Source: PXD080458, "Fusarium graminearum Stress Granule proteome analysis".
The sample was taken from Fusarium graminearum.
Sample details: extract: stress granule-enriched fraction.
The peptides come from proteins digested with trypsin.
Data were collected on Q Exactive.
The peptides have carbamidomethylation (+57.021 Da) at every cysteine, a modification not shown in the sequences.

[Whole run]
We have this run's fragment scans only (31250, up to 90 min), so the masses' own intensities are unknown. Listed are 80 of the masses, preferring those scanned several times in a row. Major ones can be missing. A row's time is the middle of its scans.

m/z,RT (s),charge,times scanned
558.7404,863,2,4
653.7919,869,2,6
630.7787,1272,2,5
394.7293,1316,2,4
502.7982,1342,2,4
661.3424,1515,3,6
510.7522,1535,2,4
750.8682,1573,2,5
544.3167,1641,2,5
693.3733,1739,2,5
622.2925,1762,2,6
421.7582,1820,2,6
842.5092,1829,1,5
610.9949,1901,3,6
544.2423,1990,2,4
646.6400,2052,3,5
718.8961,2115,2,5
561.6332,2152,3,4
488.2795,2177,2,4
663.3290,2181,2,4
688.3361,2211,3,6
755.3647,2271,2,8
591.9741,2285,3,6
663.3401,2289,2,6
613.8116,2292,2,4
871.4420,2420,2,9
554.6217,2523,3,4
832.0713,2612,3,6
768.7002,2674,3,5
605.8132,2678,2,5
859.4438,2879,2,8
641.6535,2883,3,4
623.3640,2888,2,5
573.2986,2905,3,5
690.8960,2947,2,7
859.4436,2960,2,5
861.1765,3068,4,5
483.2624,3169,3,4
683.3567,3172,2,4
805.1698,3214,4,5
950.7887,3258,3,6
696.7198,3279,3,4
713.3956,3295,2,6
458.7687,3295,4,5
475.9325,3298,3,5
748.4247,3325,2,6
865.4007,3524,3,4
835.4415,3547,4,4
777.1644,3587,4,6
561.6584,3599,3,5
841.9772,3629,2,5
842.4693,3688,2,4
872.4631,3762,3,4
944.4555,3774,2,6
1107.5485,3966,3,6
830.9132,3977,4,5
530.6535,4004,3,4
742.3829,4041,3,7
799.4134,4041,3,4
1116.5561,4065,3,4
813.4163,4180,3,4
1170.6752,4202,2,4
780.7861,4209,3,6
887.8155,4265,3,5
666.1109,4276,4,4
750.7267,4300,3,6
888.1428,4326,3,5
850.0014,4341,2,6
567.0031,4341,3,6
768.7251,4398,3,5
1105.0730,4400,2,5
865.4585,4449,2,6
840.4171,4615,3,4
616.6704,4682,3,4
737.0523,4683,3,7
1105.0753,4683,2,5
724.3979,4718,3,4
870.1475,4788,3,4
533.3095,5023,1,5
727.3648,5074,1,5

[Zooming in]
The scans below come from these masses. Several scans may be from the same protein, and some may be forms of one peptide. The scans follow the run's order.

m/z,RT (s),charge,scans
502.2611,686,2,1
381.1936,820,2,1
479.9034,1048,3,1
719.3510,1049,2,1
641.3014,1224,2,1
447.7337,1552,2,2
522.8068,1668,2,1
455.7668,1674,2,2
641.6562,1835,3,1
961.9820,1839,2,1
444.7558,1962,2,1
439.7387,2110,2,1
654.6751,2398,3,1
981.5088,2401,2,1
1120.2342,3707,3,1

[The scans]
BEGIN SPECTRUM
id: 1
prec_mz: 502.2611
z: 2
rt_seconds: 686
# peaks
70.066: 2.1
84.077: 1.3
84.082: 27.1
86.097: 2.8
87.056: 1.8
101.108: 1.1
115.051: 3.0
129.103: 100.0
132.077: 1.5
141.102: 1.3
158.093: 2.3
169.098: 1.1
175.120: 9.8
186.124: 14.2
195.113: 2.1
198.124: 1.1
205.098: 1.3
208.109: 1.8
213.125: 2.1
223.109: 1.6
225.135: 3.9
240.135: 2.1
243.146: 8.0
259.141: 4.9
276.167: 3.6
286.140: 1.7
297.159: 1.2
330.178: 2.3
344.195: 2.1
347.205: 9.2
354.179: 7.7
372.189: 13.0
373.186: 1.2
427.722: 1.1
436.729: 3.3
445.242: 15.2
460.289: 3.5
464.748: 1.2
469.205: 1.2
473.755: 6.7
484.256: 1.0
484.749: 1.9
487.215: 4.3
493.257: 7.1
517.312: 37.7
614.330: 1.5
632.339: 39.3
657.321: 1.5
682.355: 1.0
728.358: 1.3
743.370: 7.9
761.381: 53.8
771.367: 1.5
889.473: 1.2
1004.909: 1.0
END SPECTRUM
Peak identities:
Imm-K-17: 84.082
Imm-L/I: 86.097
a2: 87.056
Imm-K: 101.108
b2: 115.051
y1-17: 158.093
y1: 175.120
GK internal: 186.124
b3-18: 225.135
b3: 243.146
y2-17: 259.141
y2: 276.167
DGL internal: 286.140
y3-17: 330.178
a4: 344.195
y3: 347.205
b4-18: 354.179
b4: 372.189
y8-17^2: 436.729
y8^2: 445.242
y4: 460.289
y9-18^2: 464.748
b5-18: 469.205
y9^2: 473.755
b5: 487.215
precursor-18^2: 493.257
y5: 517.312
y6-18: 614.330
y6: 632.339
b7: 657.321
b8: 728.358
y7-18: 743.370
y7: 761.381
y8: 889.473
Assignment: GGKEDGLATR (99%)
Protein: rRNA 2'-O-methyltransferase fibrillarin (FUG_LOCUS512013, A0A2H3HP16, Gibberella zeae)

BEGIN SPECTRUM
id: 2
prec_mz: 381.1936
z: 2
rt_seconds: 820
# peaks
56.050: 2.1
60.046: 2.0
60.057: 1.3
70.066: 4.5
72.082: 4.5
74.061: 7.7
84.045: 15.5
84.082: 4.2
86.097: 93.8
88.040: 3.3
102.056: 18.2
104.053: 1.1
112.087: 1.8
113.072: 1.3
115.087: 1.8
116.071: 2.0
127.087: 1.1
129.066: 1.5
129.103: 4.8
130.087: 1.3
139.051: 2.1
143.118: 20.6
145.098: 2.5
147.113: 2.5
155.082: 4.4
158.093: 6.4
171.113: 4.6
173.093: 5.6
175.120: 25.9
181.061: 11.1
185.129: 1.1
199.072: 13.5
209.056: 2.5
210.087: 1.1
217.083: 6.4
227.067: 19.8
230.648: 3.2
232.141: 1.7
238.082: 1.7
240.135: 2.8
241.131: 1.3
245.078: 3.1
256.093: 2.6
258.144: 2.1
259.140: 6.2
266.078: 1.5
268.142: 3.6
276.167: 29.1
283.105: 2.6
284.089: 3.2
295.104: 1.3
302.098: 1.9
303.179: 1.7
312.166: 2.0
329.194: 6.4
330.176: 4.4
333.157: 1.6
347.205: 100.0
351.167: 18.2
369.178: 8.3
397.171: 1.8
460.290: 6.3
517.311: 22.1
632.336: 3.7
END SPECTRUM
Compared with scan 1, the neutral mass is about 242.13 Da lighter. The peaks in common include that scan's y1, y2, y3, y4, y5 and y6. Moved by the same mass: that scan's b5 to 245.078 (b2 here).
Peak identities:
Imm-T: 74.061
Imm-E-18: 84.045
Imm-L/I: 86.097
Imm-D: 88.040
a1: 102.056
Imm-R-17: 112.087
GL-28 internal: 143.118
AT-28 internal: 145.098
AT-18 internal: 155.082
y1-17: 158.093
GL internal: 171.113
AT internal: 173.093
y1: 175.120
LA internal: 185.129
a2: 217.083
b2-18: 227.067
y4^2: 230.648
b2: 245.078
y2-17: 259.140
y2: 276.167
b3-18: 284.089
b3: 302.098
y3-18: 329.194
y3-17: 330.176
y3: 347.205
b4-18: 397.171
y4: 460.290
y5: 517.311
y6: 632.336
Assignment: EDGLATR (99%)
Protein: rRNA 2'-O-methyltransferase fibrillarin (FUG_LOCUS512013, A0A2H3HP16, Gibberella zeae)

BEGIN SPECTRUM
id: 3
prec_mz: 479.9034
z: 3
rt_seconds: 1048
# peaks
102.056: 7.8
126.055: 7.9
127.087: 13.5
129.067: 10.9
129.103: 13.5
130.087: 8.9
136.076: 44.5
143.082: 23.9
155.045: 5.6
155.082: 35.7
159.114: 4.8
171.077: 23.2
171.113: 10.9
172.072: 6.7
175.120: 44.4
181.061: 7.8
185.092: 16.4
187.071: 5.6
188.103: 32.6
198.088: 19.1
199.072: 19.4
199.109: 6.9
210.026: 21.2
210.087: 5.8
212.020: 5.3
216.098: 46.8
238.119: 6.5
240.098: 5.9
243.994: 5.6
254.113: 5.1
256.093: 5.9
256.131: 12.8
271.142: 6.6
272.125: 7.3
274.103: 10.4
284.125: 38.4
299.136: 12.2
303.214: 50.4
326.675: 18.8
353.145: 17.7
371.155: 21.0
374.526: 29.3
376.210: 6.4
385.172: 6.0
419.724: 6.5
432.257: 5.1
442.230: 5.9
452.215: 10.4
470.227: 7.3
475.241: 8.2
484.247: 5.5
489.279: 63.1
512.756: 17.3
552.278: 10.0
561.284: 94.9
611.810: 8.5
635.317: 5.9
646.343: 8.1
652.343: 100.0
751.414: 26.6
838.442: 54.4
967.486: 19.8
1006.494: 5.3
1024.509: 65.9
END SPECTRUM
Peak identities:
Imm-E: 102.056
PG-28 internal: 127.087
Imm-Y: 136.076
PG internal: 155.082
TP-28 internal: 171.113
y1: 175.120
GE internal: 187.071
a2: 188.103
b2-18: 198.088
b2-17: 199.072
TP internal: 199.109
b2: 216.098
TPG-18 internal: 238.119
GES-18 internal: 256.093
TPG internal: 256.131
GES internal: 274.103
PGE internal: 284.125
b3-18: 299.136
y2: 303.214
y5^2: 326.675
PGES internal: 371.155
y10^3: 374.526
y6^2: 376.210
TPGE internal: 385.172
y7^2: 419.724
y3: 432.257
PGESV internal: 470.227
y8-18^2: 475.241
y8^2: 484.247
y4: 489.279
y9^2: 512.756
y10-18^2: 552.278
y10^2: 561.284
y11^2: 611.810
y5-17: 635.317
y5: 652.343
y6: 751.414
y7: 838.442
y8: 967.486
y9-18: 1006.494
y9: 1024.509
Assignment: NTTPGESVYGEKR (99%)
Protein: rRNA 2'-O-methyltransferase fibrillarin (FUG_LOCUS512013, A0A2H3HP16, Gibberella zeae)

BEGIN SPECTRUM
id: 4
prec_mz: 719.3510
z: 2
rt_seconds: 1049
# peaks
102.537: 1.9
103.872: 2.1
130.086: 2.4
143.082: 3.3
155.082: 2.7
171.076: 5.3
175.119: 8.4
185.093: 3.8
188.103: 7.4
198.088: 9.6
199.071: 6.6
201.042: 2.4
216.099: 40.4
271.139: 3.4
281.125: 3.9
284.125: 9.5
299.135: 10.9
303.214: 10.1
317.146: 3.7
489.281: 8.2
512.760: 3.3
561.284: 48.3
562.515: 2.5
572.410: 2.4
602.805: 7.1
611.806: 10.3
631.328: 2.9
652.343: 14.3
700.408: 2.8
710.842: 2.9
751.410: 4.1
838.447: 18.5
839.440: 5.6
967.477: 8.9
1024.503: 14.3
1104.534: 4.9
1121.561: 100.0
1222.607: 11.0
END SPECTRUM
Same neutral mass as scan 3, at another charge and at about the same time. Shared peaks include scan 3's y5, y6, y7, y8, y9, y9^2, y10^2 and y11^2.
Peak identities:
PG internal: 155.082
y1: 175.119
a2: 188.103
b2-18: 198.088
b2-17: 199.071
b2: 216.099
PGE internal: 284.125
b3-18: 299.135
y2: 303.214
b3: 317.146
y4: 489.281
y9^2: 512.760
y10^2: 561.284
y11-18^2: 602.805
y11^2: 611.806
y5: 652.343
precursor-17^2: 710.842
y6: 751.410
y7: 838.447
y8: 967.477
y9: 1024.503
y10-17: 1104.534
y10: 1121.561
y11: 1222.607
Assignment: NTTPGESVYGEKR (99%)
Protein: rRNA 2'-O-methyltransferase fibrillarin (FUG_LOCUS512013, A0A2H3HP16, Gibberella zeae)

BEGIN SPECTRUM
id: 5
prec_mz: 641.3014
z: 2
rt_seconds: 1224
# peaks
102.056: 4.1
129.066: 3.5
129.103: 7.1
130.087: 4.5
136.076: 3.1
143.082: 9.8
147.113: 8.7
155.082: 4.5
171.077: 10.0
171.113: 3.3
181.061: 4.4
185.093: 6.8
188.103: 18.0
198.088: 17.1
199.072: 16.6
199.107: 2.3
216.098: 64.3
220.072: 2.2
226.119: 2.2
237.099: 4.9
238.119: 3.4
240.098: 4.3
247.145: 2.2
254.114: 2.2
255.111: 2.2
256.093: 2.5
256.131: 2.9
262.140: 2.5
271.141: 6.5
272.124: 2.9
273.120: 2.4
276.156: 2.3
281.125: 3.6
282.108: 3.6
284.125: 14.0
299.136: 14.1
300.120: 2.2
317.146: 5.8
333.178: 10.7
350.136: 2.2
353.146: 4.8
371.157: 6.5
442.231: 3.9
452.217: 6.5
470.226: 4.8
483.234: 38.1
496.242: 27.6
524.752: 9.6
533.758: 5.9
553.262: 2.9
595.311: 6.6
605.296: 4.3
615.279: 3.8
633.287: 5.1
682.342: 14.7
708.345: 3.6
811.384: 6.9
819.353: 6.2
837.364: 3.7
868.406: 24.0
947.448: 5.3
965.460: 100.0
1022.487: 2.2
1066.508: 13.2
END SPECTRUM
Relative to scan 4, the neutral mass is about 156.10 Da lighter. Recurring here: that scan's b2 and b3. Shifted by that mass: that scan's y2 to 147.113 (y1 here), y4 to 333.178 (y3 here), y5 to 496.242 (y4 here), y6 to 595.311 (y5 here), y7 to 682.342 (y6 here).
Peak identities:
Imm-E: 102.056
y1-18: 129.103
y1-17: 130.087
Imm-Y: 136.076
y1: 147.113
PG internal: 155.082
TP-28 internal: 171.113
a2: 188.103
b2-18: 198.088
b2-17: 199.072
TP internal: 199.107
b2: 216.098
TPG-18 internal: 238.119
TPG internal: 256.131
y2: 276.156
PGE internal: 284.125
b3-18: 299.136
b3-17: 300.120
b3: 317.146
y3: 333.178
YGE internal: 350.136
PGES internal: 371.157
PGESV internal: 470.226
y9^2: 483.234
y4: 496.242
y10-18^2: 524.752
y10^2: 533.758
y5: 595.311
PGESVY internal: 633.287
y6: 682.342
y7: 811.384
y8: 868.406
y9-18: 947.448
y9: 965.460
y10: 1066.508
Assignment: NTTPGESVYGEK (99%)
Protein: rRNA 2'-O-methyltransferase fibrillarin (FUG_LOCUS512013, A0A2H3HP16, Gibberella zeae)

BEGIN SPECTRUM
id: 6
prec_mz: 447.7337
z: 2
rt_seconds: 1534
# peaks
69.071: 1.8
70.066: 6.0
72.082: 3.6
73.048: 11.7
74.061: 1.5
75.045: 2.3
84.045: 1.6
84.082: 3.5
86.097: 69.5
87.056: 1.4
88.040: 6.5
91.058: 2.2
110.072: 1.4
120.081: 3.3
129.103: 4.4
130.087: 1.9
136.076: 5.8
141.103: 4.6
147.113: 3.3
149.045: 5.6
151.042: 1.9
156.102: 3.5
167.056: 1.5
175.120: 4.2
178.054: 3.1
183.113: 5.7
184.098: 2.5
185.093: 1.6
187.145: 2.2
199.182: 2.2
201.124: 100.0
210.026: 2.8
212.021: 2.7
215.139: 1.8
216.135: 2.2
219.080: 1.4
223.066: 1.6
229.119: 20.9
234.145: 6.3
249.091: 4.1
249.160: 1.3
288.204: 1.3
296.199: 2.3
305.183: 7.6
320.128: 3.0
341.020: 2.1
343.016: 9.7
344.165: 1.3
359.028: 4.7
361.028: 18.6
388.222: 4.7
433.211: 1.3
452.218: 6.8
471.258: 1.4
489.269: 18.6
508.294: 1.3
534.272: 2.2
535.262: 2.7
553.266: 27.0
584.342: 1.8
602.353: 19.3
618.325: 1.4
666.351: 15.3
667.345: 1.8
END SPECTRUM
Peak identities:
Imm-T: 74.061
Imm-K-17: 84.082
Imm-L/I: 86.097
a1: 88.040
y1-18: 129.103
y1-17: 130.087
y1: 147.113
IT-28 internal: 187.145
a2: 201.124
IT internal: 215.139
y2-18: 216.135
M[Oxidation]A internal: 219.080
b2: 229.119
y2: 234.145
TM[Oxidation] internal: 249.091
y3: 305.183
TM[Oxidation]A internal: 320.128
y4-64: 388.222
ITM[Oxidation]A internal: 433.211
y4: 452.218
y5-64: 489.269
y5: 553.266
y6-64: 602.353
y6: 666.351
Assignment: DLITM[Oxidation]ASK (99%)
Protein: rRNA 2'-O-methyltransferase fibrillarin (FUG_LOCUS512013, A0A2H3HP16, Gibberella zeae)

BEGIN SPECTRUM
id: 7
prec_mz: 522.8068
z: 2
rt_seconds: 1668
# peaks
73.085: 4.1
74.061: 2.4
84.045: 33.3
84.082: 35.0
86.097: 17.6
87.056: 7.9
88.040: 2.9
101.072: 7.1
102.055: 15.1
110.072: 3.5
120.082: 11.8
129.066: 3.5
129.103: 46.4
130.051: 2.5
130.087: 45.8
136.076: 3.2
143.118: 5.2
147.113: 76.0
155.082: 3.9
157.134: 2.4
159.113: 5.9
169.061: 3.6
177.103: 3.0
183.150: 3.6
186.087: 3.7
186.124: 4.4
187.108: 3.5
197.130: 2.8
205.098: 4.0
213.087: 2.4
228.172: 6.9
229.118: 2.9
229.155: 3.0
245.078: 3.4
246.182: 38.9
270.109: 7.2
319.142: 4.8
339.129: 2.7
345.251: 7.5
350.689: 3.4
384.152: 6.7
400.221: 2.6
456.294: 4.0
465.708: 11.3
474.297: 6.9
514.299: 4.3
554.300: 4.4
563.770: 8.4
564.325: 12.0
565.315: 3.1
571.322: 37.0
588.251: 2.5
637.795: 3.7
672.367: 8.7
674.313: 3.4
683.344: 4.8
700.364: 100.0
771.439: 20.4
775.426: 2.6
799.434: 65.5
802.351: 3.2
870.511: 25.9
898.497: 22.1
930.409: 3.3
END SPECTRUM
Peak identities:
Imm-E-18: 84.045
Imm-K-17: 84.082
Imm-L/I: 86.097
Imm-D: 88.040
Imm-E: 102.055
y1-18: 129.103
y1-17: 130.087
y1: 147.113
SV-28 internal: 159.113
SV internal: 187.108
y2-18: 228.172
EV internal: 229.118
y2-17: 229.155
DE internal: 245.078
y2: 246.182
y3: 345.251
b6^2: 350.689
b7^2: 400.221
b4: 456.294
y4: 474.297
precursor-17^2: 514.299
b5-17: 554.300
b5: 571.322
a6: 672.367
b6-17: 683.344
b6: 700.364
a7: 771.439
y7: 775.426
b7: 799.434
a8: 870.511
b8: 898.497
Assignment: RISVDEVVK (99%)
Protein: rRNA 2'-O-methyltransferase fibrillarin (FUG_LOCUS512013, A0A2H3HP16, Gibberella zeae)

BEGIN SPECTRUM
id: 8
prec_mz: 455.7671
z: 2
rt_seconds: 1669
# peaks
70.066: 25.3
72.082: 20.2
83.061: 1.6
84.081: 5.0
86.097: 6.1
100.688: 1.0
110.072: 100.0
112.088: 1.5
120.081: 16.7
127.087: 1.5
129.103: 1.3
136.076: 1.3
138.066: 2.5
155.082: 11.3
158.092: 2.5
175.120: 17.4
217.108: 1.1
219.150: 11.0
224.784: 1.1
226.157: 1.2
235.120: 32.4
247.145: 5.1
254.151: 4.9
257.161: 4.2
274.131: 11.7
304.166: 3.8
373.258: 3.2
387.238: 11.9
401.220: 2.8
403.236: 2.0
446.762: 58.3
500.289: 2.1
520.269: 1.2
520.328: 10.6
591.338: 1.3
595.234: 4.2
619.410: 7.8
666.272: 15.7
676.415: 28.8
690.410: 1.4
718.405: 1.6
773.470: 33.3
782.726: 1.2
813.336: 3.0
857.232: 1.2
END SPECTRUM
Peak identities:
Imm-P: 70.066
Imm-V: 72.082
Imm-H: 110.072
Imm-R-17: 112.088
Imm-F: 120.081
PG-28 internal: 127.087
PG internal: 155.082
y1-17: 158.092
y1: 175.120
b2-18: 217.108
VF-28 internal: 219.150
b2: 235.120
VF internal: 247.145
PGV internal: 254.151
y2-17: 257.161
b3-18: 274.131
GVF internal: 304.166
y3: 373.258
y7^2: 387.238
PGVF internal: 401.220
GVFV internal: 403.236
precursor-18^2: 446.762
PGVFV internal: 500.289
b5-18: 520.269
y4: 520.328
y6: 676.415
b7-18: 718.405
y7: 773.470
Assignment: HPGVFVVR (99%)
Protein: rRNA 2'-O-methyltransferase fibrillarin (FUG_LOCUS512013, A0A2H3HP16, Gibberella zeae)

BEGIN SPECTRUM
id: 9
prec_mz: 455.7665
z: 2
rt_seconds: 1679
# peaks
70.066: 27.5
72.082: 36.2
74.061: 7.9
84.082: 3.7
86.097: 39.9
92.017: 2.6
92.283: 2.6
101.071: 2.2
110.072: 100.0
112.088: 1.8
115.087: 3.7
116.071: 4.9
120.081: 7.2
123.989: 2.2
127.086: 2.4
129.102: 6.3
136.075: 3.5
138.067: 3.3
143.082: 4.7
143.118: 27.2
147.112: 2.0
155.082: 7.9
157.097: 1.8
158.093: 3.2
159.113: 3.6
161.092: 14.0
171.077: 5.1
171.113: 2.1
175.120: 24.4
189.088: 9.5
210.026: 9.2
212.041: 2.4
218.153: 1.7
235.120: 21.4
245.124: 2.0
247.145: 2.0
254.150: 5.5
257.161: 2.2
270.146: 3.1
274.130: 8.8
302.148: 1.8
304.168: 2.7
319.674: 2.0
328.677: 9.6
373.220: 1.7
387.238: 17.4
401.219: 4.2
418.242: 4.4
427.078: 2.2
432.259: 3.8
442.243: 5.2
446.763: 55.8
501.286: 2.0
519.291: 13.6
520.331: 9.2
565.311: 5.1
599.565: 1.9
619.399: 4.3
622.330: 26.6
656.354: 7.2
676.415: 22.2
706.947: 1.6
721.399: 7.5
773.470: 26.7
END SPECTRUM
Same precursor as scan 8 and at about the same time. The peaks in common include scan 8's b2, y1, y4, y6, y7 and y7^2.
Peak identities:
Imm-P: 70.066
Imm-V: 72.082
Imm-H: 110.072
Imm-R-17: 112.088
Imm-F: 120.081
PG-28 internal: 127.086
GV-28 internal: 129.102
PG internal: 155.082
GV internal: 157.097
y1-17: 158.093
y1: 175.120
b2: 235.120
VF internal: 247.145
PGV internal: 254.150
y2-17: 257.161
b3-18: 274.130
GVF internal: 304.168
y7^2: 387.238
PGVF internal: 401.219
precursor-18^2: 446.763
y4: 520.331
y5: 619.399
y6: 676.415
y7: 773.470
Assignment: HPGVFVVR (99%)
Protein: rRNA 2'-O-methyltransferase fibrillarin (FUG_LOCUS512013, A0A2H3HP16, Gibberella zeae)

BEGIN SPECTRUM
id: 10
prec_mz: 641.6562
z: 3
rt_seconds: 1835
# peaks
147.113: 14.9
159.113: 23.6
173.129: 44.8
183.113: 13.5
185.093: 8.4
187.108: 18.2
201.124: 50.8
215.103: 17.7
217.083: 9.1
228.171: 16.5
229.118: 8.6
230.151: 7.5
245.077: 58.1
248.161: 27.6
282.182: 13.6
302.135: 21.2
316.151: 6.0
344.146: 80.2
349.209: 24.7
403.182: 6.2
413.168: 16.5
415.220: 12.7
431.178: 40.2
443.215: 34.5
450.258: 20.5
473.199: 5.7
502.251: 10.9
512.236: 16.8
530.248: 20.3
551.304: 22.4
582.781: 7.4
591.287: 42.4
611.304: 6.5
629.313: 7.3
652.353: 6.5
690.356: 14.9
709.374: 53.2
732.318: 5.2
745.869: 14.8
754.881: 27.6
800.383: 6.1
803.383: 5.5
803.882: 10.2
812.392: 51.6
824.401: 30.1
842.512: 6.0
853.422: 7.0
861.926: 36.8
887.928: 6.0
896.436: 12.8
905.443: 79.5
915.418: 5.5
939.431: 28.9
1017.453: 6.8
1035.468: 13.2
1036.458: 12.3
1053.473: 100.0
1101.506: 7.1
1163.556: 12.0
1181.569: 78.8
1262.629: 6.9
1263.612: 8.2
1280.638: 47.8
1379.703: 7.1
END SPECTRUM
Peak identities:
y1: 147.113
SV-28 internal: 159.113
a2: 173.129
b2-18: 183.113
SV internal: 187.108
b2: 201.124
VD internal: 215.103
DE-28 internal: 217.083
VK internal: 228.171
EV internal: 229.118
y2-18: 230.151
DE internal: 245.077
y2: 248.161
b3-18: 282.182
SVD internal: 302.135
VDE internal: 344.146
y3: 349.209
b4: 415.220
SVDE internal: 431.178
VDEV internal: 443.215
y4: 450.258
KNDD internal: 473.199
y5: 551.304
y11^2: 591.287
y6: 652.353
y13^2: 690.356
y7: 709.374
y14-18^2: 745.869
y14^2: 754.881
y15-18^2: 803.383
y15-17^2: 803.882
y15^2: 812.392
y8: 824.401
y16^2: 861.926
y17-18^2: 896.436
y17^2: 905.443
y9: 939.431
y10-18: 1035.468
y10: 1053.473
y11-18: 1163.556
y11: 1181.569
y12-18: 1262.629
y12-17: 1263.612
y12: 1280.638
y13: 1379.703
Assignment: ISVDEVVKNDDGTTTTTK (99%)
Protein: rRNA 2'-O-methyltransferase fibrillarin (FUG_LOCUS512013, A0A2H3HP16, Gibberella zeae)

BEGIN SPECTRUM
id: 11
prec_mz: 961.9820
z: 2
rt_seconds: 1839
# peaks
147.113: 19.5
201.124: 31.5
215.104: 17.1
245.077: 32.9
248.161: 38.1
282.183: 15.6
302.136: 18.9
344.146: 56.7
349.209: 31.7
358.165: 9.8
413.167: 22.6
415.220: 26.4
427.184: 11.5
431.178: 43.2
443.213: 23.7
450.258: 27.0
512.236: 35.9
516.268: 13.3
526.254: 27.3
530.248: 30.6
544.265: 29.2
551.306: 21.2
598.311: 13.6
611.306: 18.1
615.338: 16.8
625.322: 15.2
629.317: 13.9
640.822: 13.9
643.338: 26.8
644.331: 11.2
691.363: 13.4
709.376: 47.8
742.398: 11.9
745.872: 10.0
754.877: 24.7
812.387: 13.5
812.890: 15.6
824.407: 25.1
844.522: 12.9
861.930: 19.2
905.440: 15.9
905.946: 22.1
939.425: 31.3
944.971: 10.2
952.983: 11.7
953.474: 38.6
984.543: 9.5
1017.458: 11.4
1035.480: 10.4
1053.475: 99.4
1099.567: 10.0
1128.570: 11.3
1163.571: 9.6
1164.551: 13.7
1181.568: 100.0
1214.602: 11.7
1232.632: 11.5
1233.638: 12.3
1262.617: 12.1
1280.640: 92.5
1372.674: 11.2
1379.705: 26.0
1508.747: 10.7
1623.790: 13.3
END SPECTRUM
The same neutral mass as scan 10, at another charge and at about the same time. Recurring here: scan 10's y10, y11, y12, y13, y14^2, y15^2, y16^2 and y17^2.
Peak identities:
y1: 147.113
b2: 201.124
VD internal: 215.104
DE internal: 245.077
y2: 248.161
b3-18: 282.183
SVD internal: 302.136
VDE internal: 344.146
y3: 349.209
b4: 415.220
SVDE internal: 431.178
VDEV internal: 443.213
y4: 450.258
a5: 516.268
b5-18: 526.254
b5: 544.265
y5: 551.306
a6: 615.338
b6-18: 625.322
y12^2: 640.822
b6: 643.338
y7-18: 691.363
y7: 709.376
b7: 742.398
y14-18^2: 745.872
y14^2: 754.877
y15^2: 812.387
y15^2 13C: 812.890
y8: 824.407
y16^2: 861.930
y17^2: 905.440
y17^2 13C: 905.946
y9: 939.425
precursor-18^2: 952.983
precursor-17^2: 953.474
b9: 984.543
y10: 1053.475
b10: 1099.567
y11-18: 1163.571
y11-17: 1164.551
y11: 1181.568
b11: 1214.602
y12-18: 1262.617
y12: 1280.640
b13: 1372.674
y13: 1379.705
y14: 1508.747
y15: 1623.790
Assignment: ISVDEVVKNDDGTTTTTK (99%)
Protein: rRNA 2'-O-methyltransferase fibrillarin (FUG_LOCUS512013, A0A2H3HP16, Gibberella zeae)

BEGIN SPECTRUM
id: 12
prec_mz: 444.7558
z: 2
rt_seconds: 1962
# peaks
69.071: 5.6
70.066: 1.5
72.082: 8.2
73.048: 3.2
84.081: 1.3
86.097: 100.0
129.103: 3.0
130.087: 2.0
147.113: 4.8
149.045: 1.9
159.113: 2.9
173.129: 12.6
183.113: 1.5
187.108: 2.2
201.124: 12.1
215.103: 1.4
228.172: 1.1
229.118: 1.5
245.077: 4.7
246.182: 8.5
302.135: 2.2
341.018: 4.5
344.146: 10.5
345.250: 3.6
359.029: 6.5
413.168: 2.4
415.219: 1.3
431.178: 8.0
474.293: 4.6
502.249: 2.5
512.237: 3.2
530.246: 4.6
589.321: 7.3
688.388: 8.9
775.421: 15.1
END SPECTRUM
Relative to scan 7, the neutral mass is about 156.10 Da lighter. The peaks in common include scan 7's y1, y2, y3, y4 and y7. Shifted by that mass: that scan's b5 to 415.219 (b4 here).
Peak identities:
Imm-V: 72.082
Imm-K-17: 84.081
Imm-L/I: 86.097
y1-18: 129.103
y1-17: 130.087
y1: 147.113
SV-28 internal: 159.113
a2: 173.129
b2-18: 183.113
SV internal: 187.108
b2: 201.124
VD internal: 215.103
y2-18: 228.172
EV internal: 229.118
DE internal: 245.077
y2: 246.182
SVD internal: 302.135
VDE internal: 344.146
y3: 345.250
b4: 415.219
SVDE internal: 431.178
y4: 474.293
y5: 589.321
y6: 688.388
y7: 775.421
Assignment: ISVDEVVK (99%)
Protein: rRNA 2'-O-methyltransferase fibrillarin (FUG_LOCUS512013, A0A2H3HP16, Gibberella zeae)

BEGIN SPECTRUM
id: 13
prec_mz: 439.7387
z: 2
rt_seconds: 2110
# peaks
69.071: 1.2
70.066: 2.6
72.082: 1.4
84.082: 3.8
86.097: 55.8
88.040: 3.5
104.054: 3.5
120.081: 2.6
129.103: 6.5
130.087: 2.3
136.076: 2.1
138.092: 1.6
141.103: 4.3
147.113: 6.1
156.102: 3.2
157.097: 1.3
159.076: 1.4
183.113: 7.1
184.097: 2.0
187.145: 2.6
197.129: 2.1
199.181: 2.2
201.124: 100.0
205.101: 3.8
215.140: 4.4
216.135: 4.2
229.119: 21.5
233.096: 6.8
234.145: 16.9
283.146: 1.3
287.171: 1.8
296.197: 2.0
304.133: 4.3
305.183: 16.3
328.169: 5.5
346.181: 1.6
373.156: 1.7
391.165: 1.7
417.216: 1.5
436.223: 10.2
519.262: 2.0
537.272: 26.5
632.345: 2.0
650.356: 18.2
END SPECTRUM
Relative to scan 6, the neutral mass is about 15.99 Da lighter. Recurring here: scan 6's b2, y1, y2 and y3. Shifted by that mass: that scan's y4 to 436.223, y5 to 537.272, y6 to 650.356.
Peak identities:
Imm-K-17: 84.082
Imm-L/I: 86.097
a1: 88.040
Imm-M: 104.054
y1-18: 129.103
y1-17: 130.087
y1: 147.113
AS internal: 159.076
IT-28 internal: 187.145
IT-18 internal: 197.129
a2: 201.124
TM-28 internal: 205.101
IT internal: 215.140
y2-18: 216.135
b2: 229.119
TM internal: 233.096
y2: 234.145
y3-18: 287.171
TMA internal: 304.133
y3: 305.183
ITM-18 internal: 328.169
ITM internal: 346.181
TMAS internal: 391.165
ITMA internal: 417.216
y4: 436.223
y5-18: 519.262
y5: 537.272
y6-18: 632.345
y6: 650.356
Assignment: DLITMASK (90%)
Protein: rRNA 2'-O-methyltransferase fibrillarin (FUG_LOCUS512013, A0A2H3HP16, Gibberella zeae)

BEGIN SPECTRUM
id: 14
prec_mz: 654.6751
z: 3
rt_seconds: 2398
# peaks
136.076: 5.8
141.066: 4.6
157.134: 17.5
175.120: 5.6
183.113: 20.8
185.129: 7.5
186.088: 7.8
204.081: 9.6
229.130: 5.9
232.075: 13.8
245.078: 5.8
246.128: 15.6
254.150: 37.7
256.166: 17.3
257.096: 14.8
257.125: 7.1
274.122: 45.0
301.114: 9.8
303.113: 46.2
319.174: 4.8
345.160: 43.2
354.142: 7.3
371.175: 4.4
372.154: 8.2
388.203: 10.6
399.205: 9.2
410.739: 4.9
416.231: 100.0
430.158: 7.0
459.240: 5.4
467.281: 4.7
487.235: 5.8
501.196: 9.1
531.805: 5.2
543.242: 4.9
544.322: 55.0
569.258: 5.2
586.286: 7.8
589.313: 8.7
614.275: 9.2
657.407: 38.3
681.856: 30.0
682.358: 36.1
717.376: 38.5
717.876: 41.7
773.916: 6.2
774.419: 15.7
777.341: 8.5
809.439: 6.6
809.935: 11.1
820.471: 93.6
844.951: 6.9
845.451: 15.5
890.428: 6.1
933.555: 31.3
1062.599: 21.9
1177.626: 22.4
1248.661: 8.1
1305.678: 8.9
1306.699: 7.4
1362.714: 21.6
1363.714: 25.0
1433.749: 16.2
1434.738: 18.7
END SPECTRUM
Peak identities:
Imm-Y: 136.076
AI-28 internal: 157.134
y1: 175.120
AI internal: 185.129
AGG internal: 186.088
CA-28 internal: 204.081
CA internal: 232.075
DE internal: 245.078
a2: 246.128
AAI internal: 256.166
AGGA internal: 257.125
b2: 274.122
GGAD internal: 301.114
CAA internal: 303.113
y3: 319.174
b3: 345.160
y7^2: 410.739
y4: 416.231
y8^2: 467.281
y9^2: 531.805
y5: 544.322
y10^2: 589.313
y6: 657.407
y13^2: 681.856
y13^2 13C: 682.358
y14^2: 717.376
y14^2 13C: 717.876
y16^2: 809.439
y16^2 13C: 809.935
y7: 820.471
y17^2: 844.951
y8: 933.555
y9: 1062.599
y10: 1177.626
y11: 1248.661
y12: 1305.678
y13: 1362.714
y13 13C: 1363.714
y14: 1433.749
Assignment: LCAAIAGGADEIYIKPGSR (99%)
Protein: rRNA 2'-O-methyltransferase fibrillarin (FUG_LOCUS512013, A0A2H3HP16, Gibberella zeae)

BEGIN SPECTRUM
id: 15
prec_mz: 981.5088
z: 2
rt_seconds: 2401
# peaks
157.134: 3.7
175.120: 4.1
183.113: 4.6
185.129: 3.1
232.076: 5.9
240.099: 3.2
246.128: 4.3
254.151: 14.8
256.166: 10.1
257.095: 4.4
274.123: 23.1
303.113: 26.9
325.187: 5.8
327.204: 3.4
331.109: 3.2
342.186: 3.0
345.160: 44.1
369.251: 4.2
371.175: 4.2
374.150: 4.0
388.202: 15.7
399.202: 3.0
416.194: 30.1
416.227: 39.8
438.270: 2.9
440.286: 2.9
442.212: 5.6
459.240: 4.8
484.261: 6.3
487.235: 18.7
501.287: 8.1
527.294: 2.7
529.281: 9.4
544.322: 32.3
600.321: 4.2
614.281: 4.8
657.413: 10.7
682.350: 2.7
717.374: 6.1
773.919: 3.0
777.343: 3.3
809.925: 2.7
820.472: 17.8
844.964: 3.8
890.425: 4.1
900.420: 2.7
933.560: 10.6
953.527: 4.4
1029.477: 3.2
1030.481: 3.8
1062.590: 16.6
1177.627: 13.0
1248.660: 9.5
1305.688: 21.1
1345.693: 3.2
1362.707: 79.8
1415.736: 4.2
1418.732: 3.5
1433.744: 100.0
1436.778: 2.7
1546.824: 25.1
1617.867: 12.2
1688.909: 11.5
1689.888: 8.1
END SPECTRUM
Same neutral mass as scan 14, in a different charge state and at about the same time. The peaks in common include that scan's y9, y10, y11, y12, y13, y14, y14^2 and y17^2.
Peak identities:
AI-28 internal: 157.134
y1: 175.120
AI internal: 185.129
CA internal: 232.076
a2: 246.128
AAI internal: 256.166
b2: 274.123
CAA internal: 303.113
AAIA internal: 327.204
b3: 345.160
a4: 388.202
y4-17: 399.202
b4: 416.194
y4: 416.227
a5: 501.287
y5-17: 527.294
b5: 529.281
y5: 544.322
b6: 600.321
y6: 657.413
y14^2: 717.374
y15^2: 773.919
y7: 820.472
y17^2: 844.964
b10: 900.420
y8: 933.560
b11: 1029.477
b11 13C: 1030.481
y9: 1062.590
y10: 1177.627
y11: 1248.660
y12: 1305.688
y13-17: 1345.693
y13: 1362.707
y14-18: 1415.736
y14: 1433.744
y16: 1617.867
y17: 1688.909
Assignment: LCAAIAGGADEIYIKPGSR (99%)
Protein: rRNA 2'-O-methyltransferase fibrillarin (FUG_LOCUS512013, A0A2H3HP16, Gibberella zeae)

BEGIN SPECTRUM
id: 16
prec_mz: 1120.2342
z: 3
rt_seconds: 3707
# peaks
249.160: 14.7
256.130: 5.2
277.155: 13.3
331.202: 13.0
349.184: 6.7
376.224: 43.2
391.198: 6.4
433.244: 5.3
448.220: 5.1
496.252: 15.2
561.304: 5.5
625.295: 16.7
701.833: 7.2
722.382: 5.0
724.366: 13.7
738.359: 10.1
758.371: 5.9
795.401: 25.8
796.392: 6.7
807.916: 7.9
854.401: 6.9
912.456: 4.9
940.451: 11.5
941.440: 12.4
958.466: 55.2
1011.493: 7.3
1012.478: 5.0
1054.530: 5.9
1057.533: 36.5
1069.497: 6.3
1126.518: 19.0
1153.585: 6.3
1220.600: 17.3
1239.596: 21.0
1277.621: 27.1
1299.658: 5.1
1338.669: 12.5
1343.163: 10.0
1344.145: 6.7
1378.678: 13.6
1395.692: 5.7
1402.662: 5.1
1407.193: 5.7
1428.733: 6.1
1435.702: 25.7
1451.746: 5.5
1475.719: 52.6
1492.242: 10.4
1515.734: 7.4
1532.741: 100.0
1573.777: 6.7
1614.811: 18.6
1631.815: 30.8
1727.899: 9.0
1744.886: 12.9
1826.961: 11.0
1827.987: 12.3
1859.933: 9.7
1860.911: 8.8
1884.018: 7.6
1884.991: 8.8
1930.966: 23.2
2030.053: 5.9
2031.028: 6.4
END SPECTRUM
Peak identities:
LY-28 internal: 249.160
GPT internal: 256.130
LY internal: 277.155
y3: 349.184
b3: 376.224
YLGG internal: 391.198
VYAV internal: 433.244
y4: 496.252
y5: 625.295
y6: 724.366
y13^2: 738.359
y14-17^2: 758.371
y7: 795.401
b17^2: 807.916
y8-18: 940.451
y8-17: 941.440
y8: 958.466
y9: 1057.533
y10: 1220.600
y11: 1277.621
y25^2: 1299.658
y26^2: 1343.163
y12: 1378.678
y28^2: 1407.193
b15: 1428.733
y29^2: 1435.702
y13: 1475.719
y30^2: 1492.242
y14-17: 1515.734
y14: 1532.741
y31^2: 1573.777
b17: 1614.811
y15: 1631.815
b18: 1727.899
y16: 1744.886
b19: 1826.961
y17: 1859.933
b20: 1884.018
y18: 1930.966
y19: 2030.053
Assignment: VLYLGGASGTSVSHVADIVGPTGYVYAVEFSSR (99%)
Protein: rRNA 2'-O-methyltransferase fibrillarin (FUG_LOCUS512013, A0A2H3HP16, Gibberella zeae)

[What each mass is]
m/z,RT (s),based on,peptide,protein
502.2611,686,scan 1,GGKEDGLATR,rRNA 2'-O-methyltransferase fibrillarin (A0A2H3HP16)
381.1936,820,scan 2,EDGLATR,rRNA 2'-O-methyltransferase fibrillarin (A0A2H3HP16)
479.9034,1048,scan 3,NTTPGESVYGEKR,rRNA 2'-O-methyltransferase fibrillarin (A0A2H3HP16)
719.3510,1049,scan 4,NTTPGESVYGEKR,rRNA 2'-O-methyltransferase fibrillarin (A0A2H3HP16)
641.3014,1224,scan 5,NTTPGESVYGEK,rRNA 2'-O-methyltransferase fibrillarin (A0A2H3HP16)
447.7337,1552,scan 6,DLITM[Oxidation]ASK,rRNA 2'-O-methyltransferase fibrillarin (A0A2H3HP16)
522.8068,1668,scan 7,RISVDEVVK,rRNA 2'-O-methyltransferase fibrillarin (A0A2H3HP16)
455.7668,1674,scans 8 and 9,HPGVFVVR,rRNA 2'-O-methyltransferase fibrillarin (A0A2H3HP16)
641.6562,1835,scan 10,ISVDEVVKNDDGTTTTTK,rRNA 2'-O-methyltransferase fibrillarin (A0A2H3HP16)
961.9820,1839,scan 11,ISVDEVVKNDDGTTTTTK,rRNA 2'-O-methyltransferase fibrillarin (A0A2H3HP16)
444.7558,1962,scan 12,ISVDEVVK,rRNA 2'-O-methyltransferase fibrillarin (A0A2H3HP16)
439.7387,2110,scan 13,DLITMASK,rRNA 2'-O-methyltransferase fibrillarin (A0A2H3HP16)
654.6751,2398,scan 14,LCAAIAGGADEIYIKPGSR,rRNA 2'-O-methyltransferase fibrillarin (A0A2H3HP16)
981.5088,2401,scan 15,LCAAIAGGADEIYIKPGSR,rRNA 2'-O-methyltransferase fibrillarin (A0A2H3HP16)
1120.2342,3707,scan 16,VLYLGGASGTSVSHVADIVGPTGYVYAVEFSSR,rRNA 2'-O-methyltransferase fibrillarin (A0A2H3HP16)

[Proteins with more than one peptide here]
- Scans 1, 2, 3, 4, 5, 6, 7, 8, 9, 10, 11, 12, 13, 14, 15 and 16: 11 peptides of rRNA 2'-O-methyltransferase fibrillarin (FUG_LOCUS512013, A0A2H3HP16, Gibberella zeae). These scans cover residues 89-137, 150-201 and 205-212 of its 324 residues.